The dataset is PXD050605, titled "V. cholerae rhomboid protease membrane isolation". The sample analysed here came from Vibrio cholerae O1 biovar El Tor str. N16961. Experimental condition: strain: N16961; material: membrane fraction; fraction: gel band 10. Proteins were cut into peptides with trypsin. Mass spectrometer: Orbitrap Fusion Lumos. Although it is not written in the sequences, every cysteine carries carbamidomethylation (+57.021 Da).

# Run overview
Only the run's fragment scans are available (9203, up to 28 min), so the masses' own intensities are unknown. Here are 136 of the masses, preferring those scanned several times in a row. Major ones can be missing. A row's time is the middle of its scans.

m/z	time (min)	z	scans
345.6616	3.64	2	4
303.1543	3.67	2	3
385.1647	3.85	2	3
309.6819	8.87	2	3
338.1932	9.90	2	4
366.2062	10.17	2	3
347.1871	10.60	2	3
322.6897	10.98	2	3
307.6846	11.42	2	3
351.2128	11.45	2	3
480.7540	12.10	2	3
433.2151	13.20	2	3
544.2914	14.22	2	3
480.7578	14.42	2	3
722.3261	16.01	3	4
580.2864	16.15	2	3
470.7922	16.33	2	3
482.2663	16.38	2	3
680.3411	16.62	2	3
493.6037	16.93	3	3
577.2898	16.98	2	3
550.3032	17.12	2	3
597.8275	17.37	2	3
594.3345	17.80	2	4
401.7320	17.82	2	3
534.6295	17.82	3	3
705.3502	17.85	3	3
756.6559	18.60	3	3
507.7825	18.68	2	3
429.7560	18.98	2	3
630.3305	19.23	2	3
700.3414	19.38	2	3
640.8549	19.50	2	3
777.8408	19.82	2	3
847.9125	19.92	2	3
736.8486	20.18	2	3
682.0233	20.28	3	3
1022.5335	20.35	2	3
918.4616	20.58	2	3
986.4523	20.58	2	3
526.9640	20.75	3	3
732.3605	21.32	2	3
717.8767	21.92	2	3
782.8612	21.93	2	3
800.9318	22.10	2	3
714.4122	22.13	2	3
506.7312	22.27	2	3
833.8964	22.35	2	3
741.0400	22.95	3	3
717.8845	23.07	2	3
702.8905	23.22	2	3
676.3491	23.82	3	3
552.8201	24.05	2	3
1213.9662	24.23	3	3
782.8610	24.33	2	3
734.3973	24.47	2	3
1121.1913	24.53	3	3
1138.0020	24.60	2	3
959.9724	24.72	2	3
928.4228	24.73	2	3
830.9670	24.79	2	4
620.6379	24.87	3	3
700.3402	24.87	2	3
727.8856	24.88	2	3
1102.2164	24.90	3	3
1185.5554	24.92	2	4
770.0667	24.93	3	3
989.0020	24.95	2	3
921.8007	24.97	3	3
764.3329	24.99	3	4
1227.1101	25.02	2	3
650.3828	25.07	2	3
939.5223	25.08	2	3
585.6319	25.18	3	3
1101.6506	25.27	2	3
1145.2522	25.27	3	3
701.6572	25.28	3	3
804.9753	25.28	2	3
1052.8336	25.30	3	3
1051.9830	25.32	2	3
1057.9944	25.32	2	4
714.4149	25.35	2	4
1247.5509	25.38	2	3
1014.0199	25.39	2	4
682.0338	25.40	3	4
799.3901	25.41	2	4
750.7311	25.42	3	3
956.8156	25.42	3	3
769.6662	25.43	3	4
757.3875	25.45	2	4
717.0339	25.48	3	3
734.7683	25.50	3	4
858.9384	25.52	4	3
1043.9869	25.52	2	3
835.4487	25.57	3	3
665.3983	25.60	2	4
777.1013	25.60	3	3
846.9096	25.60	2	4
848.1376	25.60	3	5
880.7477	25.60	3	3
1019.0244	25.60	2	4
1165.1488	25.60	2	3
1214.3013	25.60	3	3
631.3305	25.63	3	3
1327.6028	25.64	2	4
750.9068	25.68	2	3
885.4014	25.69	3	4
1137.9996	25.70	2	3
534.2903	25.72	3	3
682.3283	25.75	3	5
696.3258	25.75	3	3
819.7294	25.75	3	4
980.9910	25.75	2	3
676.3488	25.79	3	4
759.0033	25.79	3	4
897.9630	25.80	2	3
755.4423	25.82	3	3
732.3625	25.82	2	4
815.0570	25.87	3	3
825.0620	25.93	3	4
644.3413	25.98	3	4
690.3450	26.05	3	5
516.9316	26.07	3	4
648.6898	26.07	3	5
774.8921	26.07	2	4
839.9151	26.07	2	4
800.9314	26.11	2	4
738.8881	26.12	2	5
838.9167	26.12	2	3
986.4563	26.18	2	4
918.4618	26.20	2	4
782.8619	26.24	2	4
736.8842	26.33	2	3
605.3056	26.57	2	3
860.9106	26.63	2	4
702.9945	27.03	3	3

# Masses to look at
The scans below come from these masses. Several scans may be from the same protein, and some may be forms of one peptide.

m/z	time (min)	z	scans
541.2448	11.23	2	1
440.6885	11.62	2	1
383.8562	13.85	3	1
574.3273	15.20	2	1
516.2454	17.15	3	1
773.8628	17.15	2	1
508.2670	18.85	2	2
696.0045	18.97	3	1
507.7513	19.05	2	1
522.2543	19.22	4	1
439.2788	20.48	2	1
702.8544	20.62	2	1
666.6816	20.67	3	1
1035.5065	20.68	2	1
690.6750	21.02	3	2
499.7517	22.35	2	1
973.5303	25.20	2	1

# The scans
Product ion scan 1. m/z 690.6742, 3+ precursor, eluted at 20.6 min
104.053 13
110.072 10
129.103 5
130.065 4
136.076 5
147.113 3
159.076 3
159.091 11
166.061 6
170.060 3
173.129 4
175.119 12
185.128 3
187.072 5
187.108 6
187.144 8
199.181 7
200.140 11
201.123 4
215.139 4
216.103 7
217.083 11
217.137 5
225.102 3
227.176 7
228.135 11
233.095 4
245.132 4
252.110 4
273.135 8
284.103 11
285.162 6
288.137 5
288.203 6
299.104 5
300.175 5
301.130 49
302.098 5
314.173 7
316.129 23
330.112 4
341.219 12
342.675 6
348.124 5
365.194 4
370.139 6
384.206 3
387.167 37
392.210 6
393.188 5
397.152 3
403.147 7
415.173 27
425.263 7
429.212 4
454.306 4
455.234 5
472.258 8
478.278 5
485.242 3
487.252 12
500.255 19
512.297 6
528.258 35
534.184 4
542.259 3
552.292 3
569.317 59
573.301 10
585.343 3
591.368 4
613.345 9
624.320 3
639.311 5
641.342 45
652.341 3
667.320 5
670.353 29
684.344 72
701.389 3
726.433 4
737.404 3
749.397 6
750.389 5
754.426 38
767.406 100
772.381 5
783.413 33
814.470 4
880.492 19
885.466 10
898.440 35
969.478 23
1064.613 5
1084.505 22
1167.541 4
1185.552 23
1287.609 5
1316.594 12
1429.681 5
Sequence: YHNIIIMTDADVDGSHIR [very high]
Source protein: DNA gyrase subunit B (gyrB, Q9KVX3)
Marked peaks:
y6+: 684.344
y5+: 569.317
b2+: 301.130
b5+: 641.342
b6+: 754.426
y8+: 898.440
b4+: 528.258
y7+: 783.413
b3+: 415.173
y9+: 969.478
y11+: 1185.552
y10+: 1084.505
immonium M: 104.053
y12+: 1316.594
y1+: 175.119
internal NII: 341.219
internal NI: 228.135
internal NI-CO: 200.140
internal TD: 217.083
b7+: 885.466
immonium H: 110.072
a5+: 613.345
a2+: 273.135
internal II: 227.176
y3+: 425.263
internal TDAD: 403.147
internal II-CO: 199.181
y2+: 288.203
y5++: 285.162
y6++: 342.675
y4+: 512.297
y7++: 392.210
y6-NH3+: 667.320
internal MTD: 348.124
internal DA: 187.072
internal IM-CO: 217.137
y13+: 1429.681
immonium Y: 136.076
internal DAD: 302.098
internal HNII: 478.278
b11+: 1287.609
internal HNI: 365.194
internal MT: 233.095
internal MTD-H2O: 330.112
internal HN: 252.110
a6+: 726.433
y11-H2O+: 1167.541
internal IM: 245.132
internal NIII: 454.306
y9++: 485.242
b5-NH3+: 624.320
b6-NH3+: 737.404
y5-NH3+: 552.292
internal DA-CO: 159.076
Apparently also in the isolation window: WEAILPPPNGTGK [z=2] - y1+ 147.113, b2+ 316.129, b3+ 387.167, b4+ 500.255, y6+ 573.301, y7+ 670.353, y8+ 767.406, y9+ 880.492, y11+ 1064.613

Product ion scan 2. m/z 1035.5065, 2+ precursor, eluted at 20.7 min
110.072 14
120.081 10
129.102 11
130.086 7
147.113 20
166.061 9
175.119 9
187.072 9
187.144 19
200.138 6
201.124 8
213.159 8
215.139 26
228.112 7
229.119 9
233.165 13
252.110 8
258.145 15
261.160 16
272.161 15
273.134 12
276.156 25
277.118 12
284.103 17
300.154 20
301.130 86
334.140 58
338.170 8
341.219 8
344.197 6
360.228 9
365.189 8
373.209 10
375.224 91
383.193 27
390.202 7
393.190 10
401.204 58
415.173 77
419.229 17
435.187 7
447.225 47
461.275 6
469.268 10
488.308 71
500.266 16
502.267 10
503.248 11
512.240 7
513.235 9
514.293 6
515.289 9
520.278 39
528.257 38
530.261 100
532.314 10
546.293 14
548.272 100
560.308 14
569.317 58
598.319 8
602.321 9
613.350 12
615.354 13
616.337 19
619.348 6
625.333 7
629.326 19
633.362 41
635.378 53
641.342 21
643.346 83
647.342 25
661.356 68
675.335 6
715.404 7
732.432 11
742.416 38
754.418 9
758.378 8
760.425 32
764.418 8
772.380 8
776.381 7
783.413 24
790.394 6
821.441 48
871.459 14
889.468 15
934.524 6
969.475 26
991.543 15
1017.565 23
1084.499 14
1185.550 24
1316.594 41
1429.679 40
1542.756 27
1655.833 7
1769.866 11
Same neutral mass as scan 1, at another charge and at about the same time. Recurring here: scan 1's y1+, y5+, y7+, y9+, y10+, y11+, y12+ and y13+.
Sequence: YHNIIIMTDADVDGSHIR [very high]
Source protein: DNA gyrase subunit B (gyrB, Q9KVX3)
Marked peaks:
b2+: 301.130
b3+: 415.173
y5+: 569.317
y12+: 1316.594
y13+: 1429.679
b4+: 528.257
y14+: 1542.756
y9+: 969.475
y7+: 783.413
y11+: 1185.550
b5+: 641.342
immonium H: 110.072
y10+: 1084.499
a5+: 613.350
a2+: 273.134
y1+: 175.119
b6+: 754.418
internal NII: 341.219
y15+: 1655.833

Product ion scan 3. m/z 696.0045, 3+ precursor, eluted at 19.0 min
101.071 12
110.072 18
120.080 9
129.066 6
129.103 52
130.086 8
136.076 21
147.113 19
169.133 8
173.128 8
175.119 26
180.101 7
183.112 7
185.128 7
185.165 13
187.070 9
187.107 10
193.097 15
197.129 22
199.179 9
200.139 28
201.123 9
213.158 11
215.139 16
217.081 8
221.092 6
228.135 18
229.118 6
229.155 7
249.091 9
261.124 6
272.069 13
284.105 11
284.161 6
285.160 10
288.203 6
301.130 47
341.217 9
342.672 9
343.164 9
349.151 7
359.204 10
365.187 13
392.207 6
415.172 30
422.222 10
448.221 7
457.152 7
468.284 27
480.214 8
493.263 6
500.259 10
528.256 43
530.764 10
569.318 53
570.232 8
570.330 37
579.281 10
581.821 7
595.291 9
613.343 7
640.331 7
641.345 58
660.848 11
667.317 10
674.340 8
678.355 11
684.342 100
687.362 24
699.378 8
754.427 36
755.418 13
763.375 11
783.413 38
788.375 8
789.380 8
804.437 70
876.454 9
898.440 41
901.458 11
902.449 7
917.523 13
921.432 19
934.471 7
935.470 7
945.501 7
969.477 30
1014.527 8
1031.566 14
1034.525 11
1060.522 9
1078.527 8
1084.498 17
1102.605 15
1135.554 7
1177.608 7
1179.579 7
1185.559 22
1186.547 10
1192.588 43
Relative to scan 1, this peptide measures about 15.99 Da heavier. Recurring here: that scan's y6+, y6++, y7+, y7++, y8+, y9+, y10+ and y11+. Shifted by that mass: that scan's b7+ to 901.458.
Sequence: YHNIIIM[Oxidation]TDADVDGSHIR [very high]
Source protein: DNA gyrase subunit B (gyrB, Q9KVX3)
Marked peaks:
y6+: 684.342
b5+: 641.345
y5+: 569.318
b2+: 301.130
b4+: 528.256
y8+: 898.440
y7+: 783.413
b6+: 754.427
b3+: 415.172
y9+: 969.477
y1+: 175.119
y11+: 1185.559
immonium Y: 136.076
immonium H: 110.072
y10+: 1084.498
b7+: 901.458
a4+: 500.259
y6-NH3+: 667.317
y5++: 285.160
internal NII: 341.217
y6++: 342.672
a5+: 613.343
y2+: 288.203
y7++: 392.207
Apparently also in the isolation window: ECANIYAPLANR [z=2] - y7+ 804.437, y8+ 917.523, y9+ 1031.566, y10+ 1102.605

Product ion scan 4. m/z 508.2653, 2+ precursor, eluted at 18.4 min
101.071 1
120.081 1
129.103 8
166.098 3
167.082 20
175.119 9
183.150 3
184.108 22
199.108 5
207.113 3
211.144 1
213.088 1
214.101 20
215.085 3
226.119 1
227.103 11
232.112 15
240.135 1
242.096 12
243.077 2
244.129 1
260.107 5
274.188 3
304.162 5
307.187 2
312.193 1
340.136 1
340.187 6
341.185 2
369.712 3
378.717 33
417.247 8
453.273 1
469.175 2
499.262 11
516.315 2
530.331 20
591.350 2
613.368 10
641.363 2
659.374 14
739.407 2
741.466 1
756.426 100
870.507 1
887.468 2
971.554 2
Sequence: QMPELIER [very high]
Source protein: DNA gyrase subunit B (gyrB, Q9KVX3)
Marked peaks:
y6+: 756.426
y6++: 378.717
y4+: 530.331
a2+: 232.112
y5+: 659.374
b2-H2O+: 242.096
prec-H2O++: 499.262
internal PE: 227.103
y1+: 175.119
y3+: 417.247
internal PEL: 340.187
b2+: 260.107
internal PE-CO: 199.108
y2+: 304.162
y6-H2O++: 369.712
y6-NH3+: 739.407
y7+: 887.468
b4-NH3+: 469.175
y5-H2O+: 641.363
b2-NH3+: 243.077
a1+: 101.071
internal PELI: 453.273
b3-NH3+: 340.136

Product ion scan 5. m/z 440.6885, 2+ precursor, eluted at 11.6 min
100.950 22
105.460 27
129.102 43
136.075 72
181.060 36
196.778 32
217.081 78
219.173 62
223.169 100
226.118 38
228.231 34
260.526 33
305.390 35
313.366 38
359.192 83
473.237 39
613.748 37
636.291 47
Sequence: DEYNPDK [very high]
Source protein: DNA gyrase subunit B (gyrB, Q9KVX3)
Marked peaks:
y3+: 359.192
a2+: 217.081
immonium Y: 136.075
y5+: 636.291
y1-H2O+: 129.102
y4+: 473.237

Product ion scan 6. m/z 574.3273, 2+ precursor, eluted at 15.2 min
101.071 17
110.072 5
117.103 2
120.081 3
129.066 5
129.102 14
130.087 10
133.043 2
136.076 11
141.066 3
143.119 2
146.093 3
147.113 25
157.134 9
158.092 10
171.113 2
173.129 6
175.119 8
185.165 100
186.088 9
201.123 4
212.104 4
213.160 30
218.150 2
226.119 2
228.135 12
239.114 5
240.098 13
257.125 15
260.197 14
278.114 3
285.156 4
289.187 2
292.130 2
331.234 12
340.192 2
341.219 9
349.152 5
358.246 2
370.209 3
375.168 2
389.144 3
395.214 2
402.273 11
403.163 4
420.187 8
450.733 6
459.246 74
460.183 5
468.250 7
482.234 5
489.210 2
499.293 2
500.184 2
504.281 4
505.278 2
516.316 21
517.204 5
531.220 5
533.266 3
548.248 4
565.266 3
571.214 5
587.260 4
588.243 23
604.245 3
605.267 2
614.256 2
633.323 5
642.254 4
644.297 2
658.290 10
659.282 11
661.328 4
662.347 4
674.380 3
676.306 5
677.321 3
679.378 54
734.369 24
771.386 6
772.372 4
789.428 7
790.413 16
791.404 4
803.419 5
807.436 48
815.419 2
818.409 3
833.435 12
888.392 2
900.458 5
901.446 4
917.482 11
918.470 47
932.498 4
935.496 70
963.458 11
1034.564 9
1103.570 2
Sequence: LVQQYNAAIK [very high]
Source protein: DNA gyrase subunit B (gyrB, Q9KVX3)
Marked peaks:
a2+: 185.165
y8+: 935.496
y6+: 679.378
y7+: 807.436
y8-NH3+: 918.470
b2+: 213.160
y1+: 147.113
y5+: 516.316
immonium Q: 101.071
y7-NH3+: 790.413
internal QQ: 257.125
y1-H2O+: 129.102
y2+: 260.197
y3+: 331.234
internal VQ: 228.135
y4+: 402.273
immonium Y: 136.076
y1-NH3+: 130.087
internal NA-CO: 158.092
b3+: 341.219
y9+: 1034.564
internal NA: 186.088
internal QQY: 420.187
y8++: 468.250
internal YNA: 349.152
y6-NH3+: 662.347
internal YN: 278.114
internal NAAI: 370.209
y6++: 340.192
y5-NH3+: 499.293
internal QY: 292.130

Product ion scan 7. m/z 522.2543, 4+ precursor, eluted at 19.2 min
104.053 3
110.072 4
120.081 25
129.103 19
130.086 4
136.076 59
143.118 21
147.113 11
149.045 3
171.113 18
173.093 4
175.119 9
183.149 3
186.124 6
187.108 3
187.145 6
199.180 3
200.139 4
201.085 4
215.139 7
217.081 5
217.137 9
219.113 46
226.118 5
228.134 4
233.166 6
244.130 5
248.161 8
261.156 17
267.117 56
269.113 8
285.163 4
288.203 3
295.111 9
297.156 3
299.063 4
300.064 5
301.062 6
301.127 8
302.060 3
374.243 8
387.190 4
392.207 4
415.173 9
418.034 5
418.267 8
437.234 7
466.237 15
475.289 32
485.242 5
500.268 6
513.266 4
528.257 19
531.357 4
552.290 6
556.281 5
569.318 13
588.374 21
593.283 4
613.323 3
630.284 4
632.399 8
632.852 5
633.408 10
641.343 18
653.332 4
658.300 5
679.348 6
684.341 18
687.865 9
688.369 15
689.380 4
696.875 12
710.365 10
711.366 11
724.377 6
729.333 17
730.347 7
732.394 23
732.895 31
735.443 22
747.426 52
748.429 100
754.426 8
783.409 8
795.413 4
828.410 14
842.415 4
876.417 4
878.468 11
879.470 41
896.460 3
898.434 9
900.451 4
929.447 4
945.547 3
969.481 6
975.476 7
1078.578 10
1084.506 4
Same neutral mass as scan 3, in a different charge state and at about the same time. Shared peaks include scan 3's y5+, y5++, y6+, y7+, y7++, y8+, y9+ and y10+.
Sequence: YHNIIIM[Oxidation]TDADVDGSHIR [very high]
Source protein: DNA gyrase subunit B (gyrB, Q9KVX3)
Marked peaks:
immonium Y: 136.076
b4+: 528.257
y6+: 684.341
b5+: 641.343
y5+: 569.318
b3+: 415.173
y1+: 175.119
y8+: 898.434
y7+: 783.409
b6+: 754.426
b2+: 301.127
y5-NH3+: 552.290
y9+: 969.481
y9++: 485.242
y10+: 1084.506
immonium H: 110.072
y7++: 392.207
y5++: 285.163
y11++: 593.283
immonium M: 104.053
y2+: 288.203
Apparently also in the isolation window: VAEGKDEVFITLNK [z=3] - y1+ 147.113, b2+ 171.113, y2+ 261.156, y3+ 374.243, y4+ 475.289, y5+ 588.374, y6+ 735.443, b8+ 828.410, b9+ 975.476, y9+ 1078.578

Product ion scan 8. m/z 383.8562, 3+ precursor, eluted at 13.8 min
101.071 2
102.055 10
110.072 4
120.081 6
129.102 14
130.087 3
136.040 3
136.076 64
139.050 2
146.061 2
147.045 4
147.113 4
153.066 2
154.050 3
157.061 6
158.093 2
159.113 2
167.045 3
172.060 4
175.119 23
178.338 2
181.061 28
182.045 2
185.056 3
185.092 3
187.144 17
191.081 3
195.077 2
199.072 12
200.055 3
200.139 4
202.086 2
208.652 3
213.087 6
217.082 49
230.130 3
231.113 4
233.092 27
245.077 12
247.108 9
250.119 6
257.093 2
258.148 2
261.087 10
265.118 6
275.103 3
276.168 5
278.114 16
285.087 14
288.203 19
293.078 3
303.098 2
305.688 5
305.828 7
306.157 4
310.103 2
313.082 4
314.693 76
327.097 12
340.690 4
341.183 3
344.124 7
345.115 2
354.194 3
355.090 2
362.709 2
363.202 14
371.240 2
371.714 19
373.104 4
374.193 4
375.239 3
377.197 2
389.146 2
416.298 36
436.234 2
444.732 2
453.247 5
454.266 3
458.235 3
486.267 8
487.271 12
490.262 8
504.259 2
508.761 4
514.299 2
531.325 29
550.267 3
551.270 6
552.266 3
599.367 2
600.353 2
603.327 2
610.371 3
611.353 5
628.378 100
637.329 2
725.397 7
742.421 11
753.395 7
Sequence: DEYNPDKLR [very high]
Source protein: DNA gyrase subunit B (gyrB, Q9KVX3)
Marked peaks:
y5+: 628.378
y5++: 314.693
immonium Y: 136.076
a2+: 217.082
y3+: 416.298
y4+: 531.325
y1+: 175.119
y6++: 371.714
y2+: 288.203
internal YN: 278.114
y6-NH3++: 363.202
b2+: 245.077
y6+: 742.421
immonium E: 102.055
y6-NH3+: 725.397
internal PD: 213.087
internal YN-CO: 250.119
y5-NH3+: 611.353
y7++: 453.247
y5-H2O++: 305.688
y8-H2O++: 508.761
y3-NH3++: 200.139
y5-H2O+: 610.371
internal PDK: 341.183
y3++: 208.652
internal PDKL: 454.266
internal PD-CO: 185.092
y4-NH3+: 514.299
y6-H2O++: 362.709
y7-NH3++: 444.732
y1-NH3+: 158.093

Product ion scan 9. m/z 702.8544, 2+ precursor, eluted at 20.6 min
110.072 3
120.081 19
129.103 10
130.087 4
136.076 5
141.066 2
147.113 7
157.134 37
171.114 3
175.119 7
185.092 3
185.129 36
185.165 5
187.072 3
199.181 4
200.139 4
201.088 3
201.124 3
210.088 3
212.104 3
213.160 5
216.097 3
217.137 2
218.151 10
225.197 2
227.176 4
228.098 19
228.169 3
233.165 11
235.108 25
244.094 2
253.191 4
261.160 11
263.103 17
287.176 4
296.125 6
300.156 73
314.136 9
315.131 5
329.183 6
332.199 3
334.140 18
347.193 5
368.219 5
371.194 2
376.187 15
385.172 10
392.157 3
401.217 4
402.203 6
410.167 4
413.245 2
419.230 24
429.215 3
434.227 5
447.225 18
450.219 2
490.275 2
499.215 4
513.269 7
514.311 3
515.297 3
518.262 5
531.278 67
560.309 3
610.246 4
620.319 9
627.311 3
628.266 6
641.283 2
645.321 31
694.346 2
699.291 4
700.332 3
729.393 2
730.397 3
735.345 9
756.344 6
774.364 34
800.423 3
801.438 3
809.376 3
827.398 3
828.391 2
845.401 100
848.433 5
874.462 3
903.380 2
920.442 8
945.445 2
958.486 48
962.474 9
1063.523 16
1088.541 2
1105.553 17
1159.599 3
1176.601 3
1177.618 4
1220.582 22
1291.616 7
Sequence: LADFLAENPSEAK [very high]
Source protein: DNA gyrase subunit B (gyrB, Q9KVX3)
Marked peaks:
y8+: 845.401
b3+: 300.156
y5+: 531.278
y9+: 958.486
a2+: 157.134
b2+: 185.129
y7+: 774.364
y6+: 645.321
internal DF-CO: 235.108
a4+: 419.230
y11+: 1220.582
immonium F: 120.081
b4+: 447.225
internal ADF: 334.140
y10+: 1105.553
internal DF: 263.103
internal DFL: 376.187
internal FL-CO: 233.165
internal FL: 261.160
y2+: 218.151
y1-H2O+: 129.103
internal PSEA: 385.172
internal PSE: 314.136
y12+: 1291.616
y5-H2O+: 513.269
y1+: 147.113
y3-H2O+: 329.183
internal PSE-H2O: 296.125
y3+: 347.193
y4+: 434.227
internal AEN: 315.131
y2-H2O+: 200.139
y1-NH3+: 130.087
b5+: 560.309
y2-NH3+: 201.124
internal AE: 201.088
internal EN-CO: 216.097
internal PS: 185.092
y6-H2O+: 627.311
internal FLA: 332.199
internal NP: 212.104
internal AD: 187.072
b4-H2O+: 429.215
y8-H2O+: 827.398
prec-NH3++: 694.346
internal EN: 244.094

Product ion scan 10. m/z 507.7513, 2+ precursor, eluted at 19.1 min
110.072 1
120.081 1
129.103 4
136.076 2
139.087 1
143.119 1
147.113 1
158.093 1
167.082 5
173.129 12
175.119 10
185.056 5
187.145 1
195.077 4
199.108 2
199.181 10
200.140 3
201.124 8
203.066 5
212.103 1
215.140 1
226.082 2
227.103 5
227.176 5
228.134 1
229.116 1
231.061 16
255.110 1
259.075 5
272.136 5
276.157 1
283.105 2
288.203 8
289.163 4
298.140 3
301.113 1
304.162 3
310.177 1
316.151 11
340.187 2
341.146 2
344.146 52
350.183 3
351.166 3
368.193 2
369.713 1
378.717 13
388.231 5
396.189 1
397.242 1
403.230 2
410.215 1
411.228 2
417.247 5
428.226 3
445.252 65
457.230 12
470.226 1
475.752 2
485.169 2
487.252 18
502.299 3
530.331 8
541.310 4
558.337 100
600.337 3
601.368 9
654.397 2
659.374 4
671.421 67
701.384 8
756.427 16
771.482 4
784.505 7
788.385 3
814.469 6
Compared with scan 4, the neutral mass is about 1.03 Da lighter. Shared peaks include that scan's y1+, y2+, y3+, y4+, y5+, y6+ and y6++. Moved by the same mass: that scan's b2+ to 259.075.
Sequence: [Gln->pyro-Glu]-QM[Oxidation]PELIER [high]
Source protein: DNA gyrase subunit B (gyrB, Q9KVX3)
Marked peaks:
y6+: 756.427
y6++: 378.717
y1+: 175.119
y4+: 530.331
b2+: 259.075
y3+: 417.247
y5+: 659.374
b2-CH4SO+: 195.077
y2+: 304.162
prec-CH4SO++: 475.752
b4+: 485.169
y1-NH3+: 158.093
y6-H2O++: 369.713
Apparently also in the isolation window: ENGIVVDIR [z=2] - y2+ 288.203, b3+ 301.113, y3+ 403.230, y4+ 502.299, y5+ 601.368

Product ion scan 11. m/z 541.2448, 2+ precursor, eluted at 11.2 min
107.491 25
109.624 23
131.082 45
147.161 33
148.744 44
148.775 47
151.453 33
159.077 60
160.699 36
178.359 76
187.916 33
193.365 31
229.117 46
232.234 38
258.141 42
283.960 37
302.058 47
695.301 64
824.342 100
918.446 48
Sequence: SAVESAM[Oxidation]NEK [high]
Source protein: DNA gyrase subunit B (gyrB, Q9KVX3)
Marked peaks:
y7+: 824.342
y6+: 695.301
b2+: 159.077
a2+: 131.082
b3+: 258.141

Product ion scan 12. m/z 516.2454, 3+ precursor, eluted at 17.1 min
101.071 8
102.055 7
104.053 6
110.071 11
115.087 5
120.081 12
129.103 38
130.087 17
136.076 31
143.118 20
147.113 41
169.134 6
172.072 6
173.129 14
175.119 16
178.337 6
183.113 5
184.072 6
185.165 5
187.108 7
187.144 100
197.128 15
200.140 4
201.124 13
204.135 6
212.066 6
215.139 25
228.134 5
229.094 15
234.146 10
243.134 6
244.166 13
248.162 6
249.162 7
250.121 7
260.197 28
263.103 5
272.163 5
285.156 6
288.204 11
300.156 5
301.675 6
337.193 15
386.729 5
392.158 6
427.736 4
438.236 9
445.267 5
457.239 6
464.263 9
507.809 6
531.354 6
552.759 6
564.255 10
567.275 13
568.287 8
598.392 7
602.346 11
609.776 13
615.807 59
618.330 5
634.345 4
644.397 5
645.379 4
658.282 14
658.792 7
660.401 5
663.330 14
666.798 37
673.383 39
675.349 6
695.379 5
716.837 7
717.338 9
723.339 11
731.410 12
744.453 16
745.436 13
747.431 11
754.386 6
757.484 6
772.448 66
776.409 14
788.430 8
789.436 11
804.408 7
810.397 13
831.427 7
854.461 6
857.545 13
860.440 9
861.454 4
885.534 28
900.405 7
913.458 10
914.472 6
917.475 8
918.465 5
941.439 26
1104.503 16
Sequence: TLNNYMDKEGFSK [very high]
Source protein: DNA gyrase subunit B (gyrB, Q9KVX3)
Marked peaks:
a2+: 187.144
y1+: 147.113
y1-H2O+: 129.103
y11++: 666.798
immonium Y: 136.076
y8+: 941.439
b2+: 215.139
y1-NH3+: 130.087
y9+: 1104.503
b2-H2O+: 197.128
y11-NH3++: 658.282
y7+: 810.397
y10++: 609.776
y5+: 567.275
immonium F: 120.081
y12++: 723.339
y2+: 234.146
y4+: 438.236
immonium E: 102.055
y9++: 552.759
internal NNY: 392.158
immonium M: 104.053
y6+: 695.379

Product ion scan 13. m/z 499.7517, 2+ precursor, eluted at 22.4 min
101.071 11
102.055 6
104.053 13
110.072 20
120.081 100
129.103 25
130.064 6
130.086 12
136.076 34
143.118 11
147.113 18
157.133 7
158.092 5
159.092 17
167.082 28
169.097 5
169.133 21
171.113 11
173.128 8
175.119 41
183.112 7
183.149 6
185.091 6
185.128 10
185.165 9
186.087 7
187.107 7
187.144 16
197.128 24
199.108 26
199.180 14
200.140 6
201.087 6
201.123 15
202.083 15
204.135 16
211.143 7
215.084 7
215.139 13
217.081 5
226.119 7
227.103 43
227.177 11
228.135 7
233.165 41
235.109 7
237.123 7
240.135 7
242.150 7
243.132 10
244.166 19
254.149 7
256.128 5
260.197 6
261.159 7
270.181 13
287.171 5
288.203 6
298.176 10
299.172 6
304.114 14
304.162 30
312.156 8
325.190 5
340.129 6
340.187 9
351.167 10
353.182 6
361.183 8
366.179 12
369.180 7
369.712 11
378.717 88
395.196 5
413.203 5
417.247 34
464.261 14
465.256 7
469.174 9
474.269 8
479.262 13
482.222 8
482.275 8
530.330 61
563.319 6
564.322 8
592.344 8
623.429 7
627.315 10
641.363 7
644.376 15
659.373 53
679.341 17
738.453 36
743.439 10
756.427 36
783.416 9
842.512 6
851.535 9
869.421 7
Relative to scan 10, the neutral mass is about 16.00 Da lighter. The peaks in common include scan 10's y1+, y2+, y3+, y4+, y5+, y6+ and y6++. Shifted by that mass: scan 10's b4+ to 469.174.
Sequence: [Gln->pyro-Glu]-QMPELIER [very high]
Source protein: DNA gyrase subunit B (gyrB, Q9KVX3)
Marked peaks:
y6++: 378.717
y4+: 530.330
y5+: 659.373
y1+: 175.119
y6+: 756.427
y3+: 417.247
y2+: 304.162
immonium M: 104.053
immonium Q: 101.071
y6-H2O++: 369.712
b4+: 469.174
internal PEL: 340.187
y5-H2O+: 641.363
a2+: 215.084
immonium E: 102.055
b3+: 340.129
y1-NH3+: 158.092

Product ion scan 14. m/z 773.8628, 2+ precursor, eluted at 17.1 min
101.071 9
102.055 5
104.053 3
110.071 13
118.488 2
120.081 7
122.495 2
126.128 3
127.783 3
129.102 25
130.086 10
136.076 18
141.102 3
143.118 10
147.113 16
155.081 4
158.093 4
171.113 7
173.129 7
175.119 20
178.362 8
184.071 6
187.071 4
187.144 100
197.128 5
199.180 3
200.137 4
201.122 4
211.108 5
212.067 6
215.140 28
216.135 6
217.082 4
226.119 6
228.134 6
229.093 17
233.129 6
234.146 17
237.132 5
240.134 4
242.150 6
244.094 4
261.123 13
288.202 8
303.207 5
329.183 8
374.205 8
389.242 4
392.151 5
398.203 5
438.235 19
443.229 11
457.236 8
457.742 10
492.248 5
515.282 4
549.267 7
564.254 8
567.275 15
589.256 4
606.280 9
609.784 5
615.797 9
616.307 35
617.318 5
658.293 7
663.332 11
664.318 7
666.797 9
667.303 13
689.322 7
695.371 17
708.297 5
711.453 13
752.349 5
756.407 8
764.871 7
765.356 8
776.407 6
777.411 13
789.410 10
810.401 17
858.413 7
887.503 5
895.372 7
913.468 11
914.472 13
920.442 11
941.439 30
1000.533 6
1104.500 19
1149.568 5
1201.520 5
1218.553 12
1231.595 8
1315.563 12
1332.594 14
Same neutral mass as scan 12, at another charge and at about the same time. Shared peaks include that scan's y4+, y5+, y6+, y7+, y8+, y9+, y10++ and y11++.
Sequence: TLNNYMDKEGFSK [very high]
Source protein: DNA gyrase subunit B (gyrB, Q9KVX3)
Marked peaks:
a2+: 187.144
y8+: 941.439
b2+: 215.140
y1-H2O+: 129.102
y4+: 438.235
y9+: 1104.500
immonium Y: 136.076
y2+: 234.146
internal NN: 229.093
y6+: 695.371
y7+: 810.401
y1+: 147.113
y5+: 567.275
y11+: 1332.594
y11++ isotope: 667.303
y10+: 1218.553
y11-NH3+: 1315.563
b4+: 443.229
y1-NH3+: 130.086
y11++: 666.797
b5+: 606.280
b3+: 329.183
prec-NH3++: 765.356
immonium F: 120.081
y5-H2O+: 549.267
y11-NH3++: 658.293
prec-H2O++: 764.871
internal LN: 228.134
y2-H2O+: 216.135
y10-NH3+: 1201.520
y10++: 609.784
b2-H2O+: 197.128
immonium E: 102.055
b5-NH3+: 589.256
internal EG: 187.071
immonium M: 104.053

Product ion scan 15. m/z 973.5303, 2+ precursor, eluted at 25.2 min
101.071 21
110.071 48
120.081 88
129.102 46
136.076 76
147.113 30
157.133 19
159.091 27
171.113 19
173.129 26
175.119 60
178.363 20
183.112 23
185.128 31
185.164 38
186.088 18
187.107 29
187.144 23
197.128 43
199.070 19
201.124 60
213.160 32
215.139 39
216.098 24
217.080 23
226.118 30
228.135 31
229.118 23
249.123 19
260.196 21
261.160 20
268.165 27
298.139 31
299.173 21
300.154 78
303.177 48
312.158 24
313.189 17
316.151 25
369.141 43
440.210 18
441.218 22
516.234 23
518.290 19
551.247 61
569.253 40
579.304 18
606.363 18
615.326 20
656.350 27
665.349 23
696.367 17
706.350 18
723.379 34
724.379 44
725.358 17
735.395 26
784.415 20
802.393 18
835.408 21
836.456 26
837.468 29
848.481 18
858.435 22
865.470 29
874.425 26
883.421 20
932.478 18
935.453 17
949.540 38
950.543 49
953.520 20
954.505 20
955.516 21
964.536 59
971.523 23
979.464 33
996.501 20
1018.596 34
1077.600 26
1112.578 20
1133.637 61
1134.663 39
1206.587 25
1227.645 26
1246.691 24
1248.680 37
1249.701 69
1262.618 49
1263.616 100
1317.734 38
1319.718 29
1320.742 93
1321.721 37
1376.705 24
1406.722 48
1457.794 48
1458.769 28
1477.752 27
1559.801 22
Sequence: LADLSEALDGLIEAGAFIK [very high]
Source protein: DNA gyrase subunit B (gyrB, Q9KVX3)
Marked peaks:
immonium F: 120.081
b3+: 300.154
y11+: 1133.637
prec-H2O++: 964.536
y1-H2O+: 129.102
y13+: 1317.734
y10+: 1018.596
b2+: 185.128
y1+: 147.113
y7+: 735.395
y12+: 1246.691
y2+: 260.196
y5-NH3+: 518.290
a2+: 157.133
y6+: 606.363
y8+: 848.481

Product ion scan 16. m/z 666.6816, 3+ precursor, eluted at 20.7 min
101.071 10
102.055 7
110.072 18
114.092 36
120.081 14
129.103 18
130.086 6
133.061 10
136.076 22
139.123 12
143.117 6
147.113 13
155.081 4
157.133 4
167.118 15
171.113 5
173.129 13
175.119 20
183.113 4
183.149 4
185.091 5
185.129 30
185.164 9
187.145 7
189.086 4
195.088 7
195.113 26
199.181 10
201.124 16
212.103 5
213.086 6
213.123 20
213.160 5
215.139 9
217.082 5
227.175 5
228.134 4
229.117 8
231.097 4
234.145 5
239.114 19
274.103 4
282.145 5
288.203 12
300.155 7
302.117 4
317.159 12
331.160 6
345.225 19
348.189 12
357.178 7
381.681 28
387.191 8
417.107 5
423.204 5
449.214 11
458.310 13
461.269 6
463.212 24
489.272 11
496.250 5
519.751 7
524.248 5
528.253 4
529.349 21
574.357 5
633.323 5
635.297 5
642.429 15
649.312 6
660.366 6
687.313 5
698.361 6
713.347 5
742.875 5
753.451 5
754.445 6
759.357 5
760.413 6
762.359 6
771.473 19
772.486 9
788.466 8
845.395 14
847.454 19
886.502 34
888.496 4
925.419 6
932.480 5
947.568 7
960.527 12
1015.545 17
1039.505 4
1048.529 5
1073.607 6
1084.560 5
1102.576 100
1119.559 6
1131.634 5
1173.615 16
Sequence: THGVTHEYLLSADLINSK [very high]
Source protein: DNA gyrase subunit B (gyrB, Q9KVX3)
Marked peaks:
b7++: 381.681
b8++: 463.212
immonium Y: 136.076
b2+: 239.114
y8+: 847.454
y1-H2O+: 129.103
immonium H: 110.072
y1+: 147.113
y3+: 348.189
y9+: 960.527
b6++: 317.159
internal ADL: 300.155
b9++: 519.751
immonium E: 102.055
b7+: 762.359
y7+: 760.413
y10+: 1073.607
b8+: 925.419
y1-NH3+: 130.086
y3-NH3+: 331.160
y4+: 461.269
y2+: 234.145
y5+: 574.357
b5+: 496.250
b6+: 633.323
internal SAD: 274.103

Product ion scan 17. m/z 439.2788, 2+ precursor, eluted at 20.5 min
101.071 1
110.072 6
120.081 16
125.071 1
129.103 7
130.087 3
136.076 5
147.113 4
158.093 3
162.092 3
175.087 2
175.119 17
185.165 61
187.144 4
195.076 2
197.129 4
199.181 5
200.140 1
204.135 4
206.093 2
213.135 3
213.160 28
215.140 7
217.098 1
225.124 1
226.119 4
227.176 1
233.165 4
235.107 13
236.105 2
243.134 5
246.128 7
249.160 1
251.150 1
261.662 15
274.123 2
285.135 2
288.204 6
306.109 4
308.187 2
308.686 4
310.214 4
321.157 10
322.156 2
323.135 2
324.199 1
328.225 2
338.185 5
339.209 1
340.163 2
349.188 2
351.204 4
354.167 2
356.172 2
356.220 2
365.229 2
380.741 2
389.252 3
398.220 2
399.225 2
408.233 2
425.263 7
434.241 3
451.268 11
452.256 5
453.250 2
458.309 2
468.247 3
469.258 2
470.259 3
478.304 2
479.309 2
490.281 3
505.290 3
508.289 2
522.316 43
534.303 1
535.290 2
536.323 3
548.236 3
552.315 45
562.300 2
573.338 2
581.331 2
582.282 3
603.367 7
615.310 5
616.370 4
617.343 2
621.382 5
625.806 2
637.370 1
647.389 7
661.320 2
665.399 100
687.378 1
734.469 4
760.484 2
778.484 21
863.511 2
Sequence: VLLTIYR [very high]
Source protein: DNA gyrase subunit B (gyrB, Q9KVX3)
Marked peaks:
y5+: 665.399
a2+: 185.165
y4+: 552.315
b2+: 213.160
y6+: 778.484
y1+: 175.119
y3+: 451.268
y2-NH3+: 321.157
y5-H2O+: 647.389
internal LT: 215.140
immonium Y: 136.076
y2+: 338.185
internal LL-CO: 199.181
internal LLT-H2O: 310.214
internal LT-CO: 187.144
internal LT-H2O: 197.129
y3-NH3+: 434.241
y1-NH3+: 158.093
y4-NH3+: 535.290
y6-H2O++: 380.741
internal LLT: 328.225
internal LL: 227.176
y5-H2O++: 324.199
y4-H2O+: 534.303
Apparently also in the isolation window: NPQLELVPHLR [z=3] - y2+ 288.204, b3+ 340.163, y3+ 425.263, y4+ 522.316, y5+ 621.382, y6+ 734.469, y7+ 863.511

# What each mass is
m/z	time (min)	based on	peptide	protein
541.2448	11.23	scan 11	SAVESAM[Oxidation]NEK	gyrB
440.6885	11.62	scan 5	DEYNPDK	gyrB
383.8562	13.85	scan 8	DEYNPDKLR	gyrB
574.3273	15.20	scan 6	LVQQYNAAIK	gyrB
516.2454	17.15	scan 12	TLNNYMDKEGFSK	gyrB
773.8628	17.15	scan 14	TLNNYMDKEGFSK	gyrB
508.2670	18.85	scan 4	QMPELIER	gyrB
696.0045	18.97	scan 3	YHNIIIM[Oxidation]TDADVDGSHIR	gyrB
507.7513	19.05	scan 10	[Gln->pyro-Glu]-QM[Oxidation]PELIER	gyrB
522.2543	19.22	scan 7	YHNIIIM[Oxidation]TDADVDGSHIR	gyrB
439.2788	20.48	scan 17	VLLTIYR	gyrB
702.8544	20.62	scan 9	LADFLAENPSEAK	gyrB
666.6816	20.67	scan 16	THGVTHEYLLSADLINSK	gyrB
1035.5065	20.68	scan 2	YHNIIIMTDADVDGSHIR	gyrB
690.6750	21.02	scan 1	YHNIIIMTDADVDGSHIR	gyrB
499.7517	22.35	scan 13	[Gln->pyro-Glu]-QMPELIER	gyrB
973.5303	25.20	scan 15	LADLSEALDGLIEAGAFIK	gyrB

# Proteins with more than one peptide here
- Scans 1, 2, 3, 4, 5, 6, 7, 8, 9, 10, 11, 12, 13, 14, 15, 16 and 17: 11 peptides of DNA gyrase subunit B (gyrB, Q9KVX3). These scans cover residues 130-136, 293-305, 348-370, 482-508, 518-525, 584-593, 669-686 and 691-709 of its 805 residues.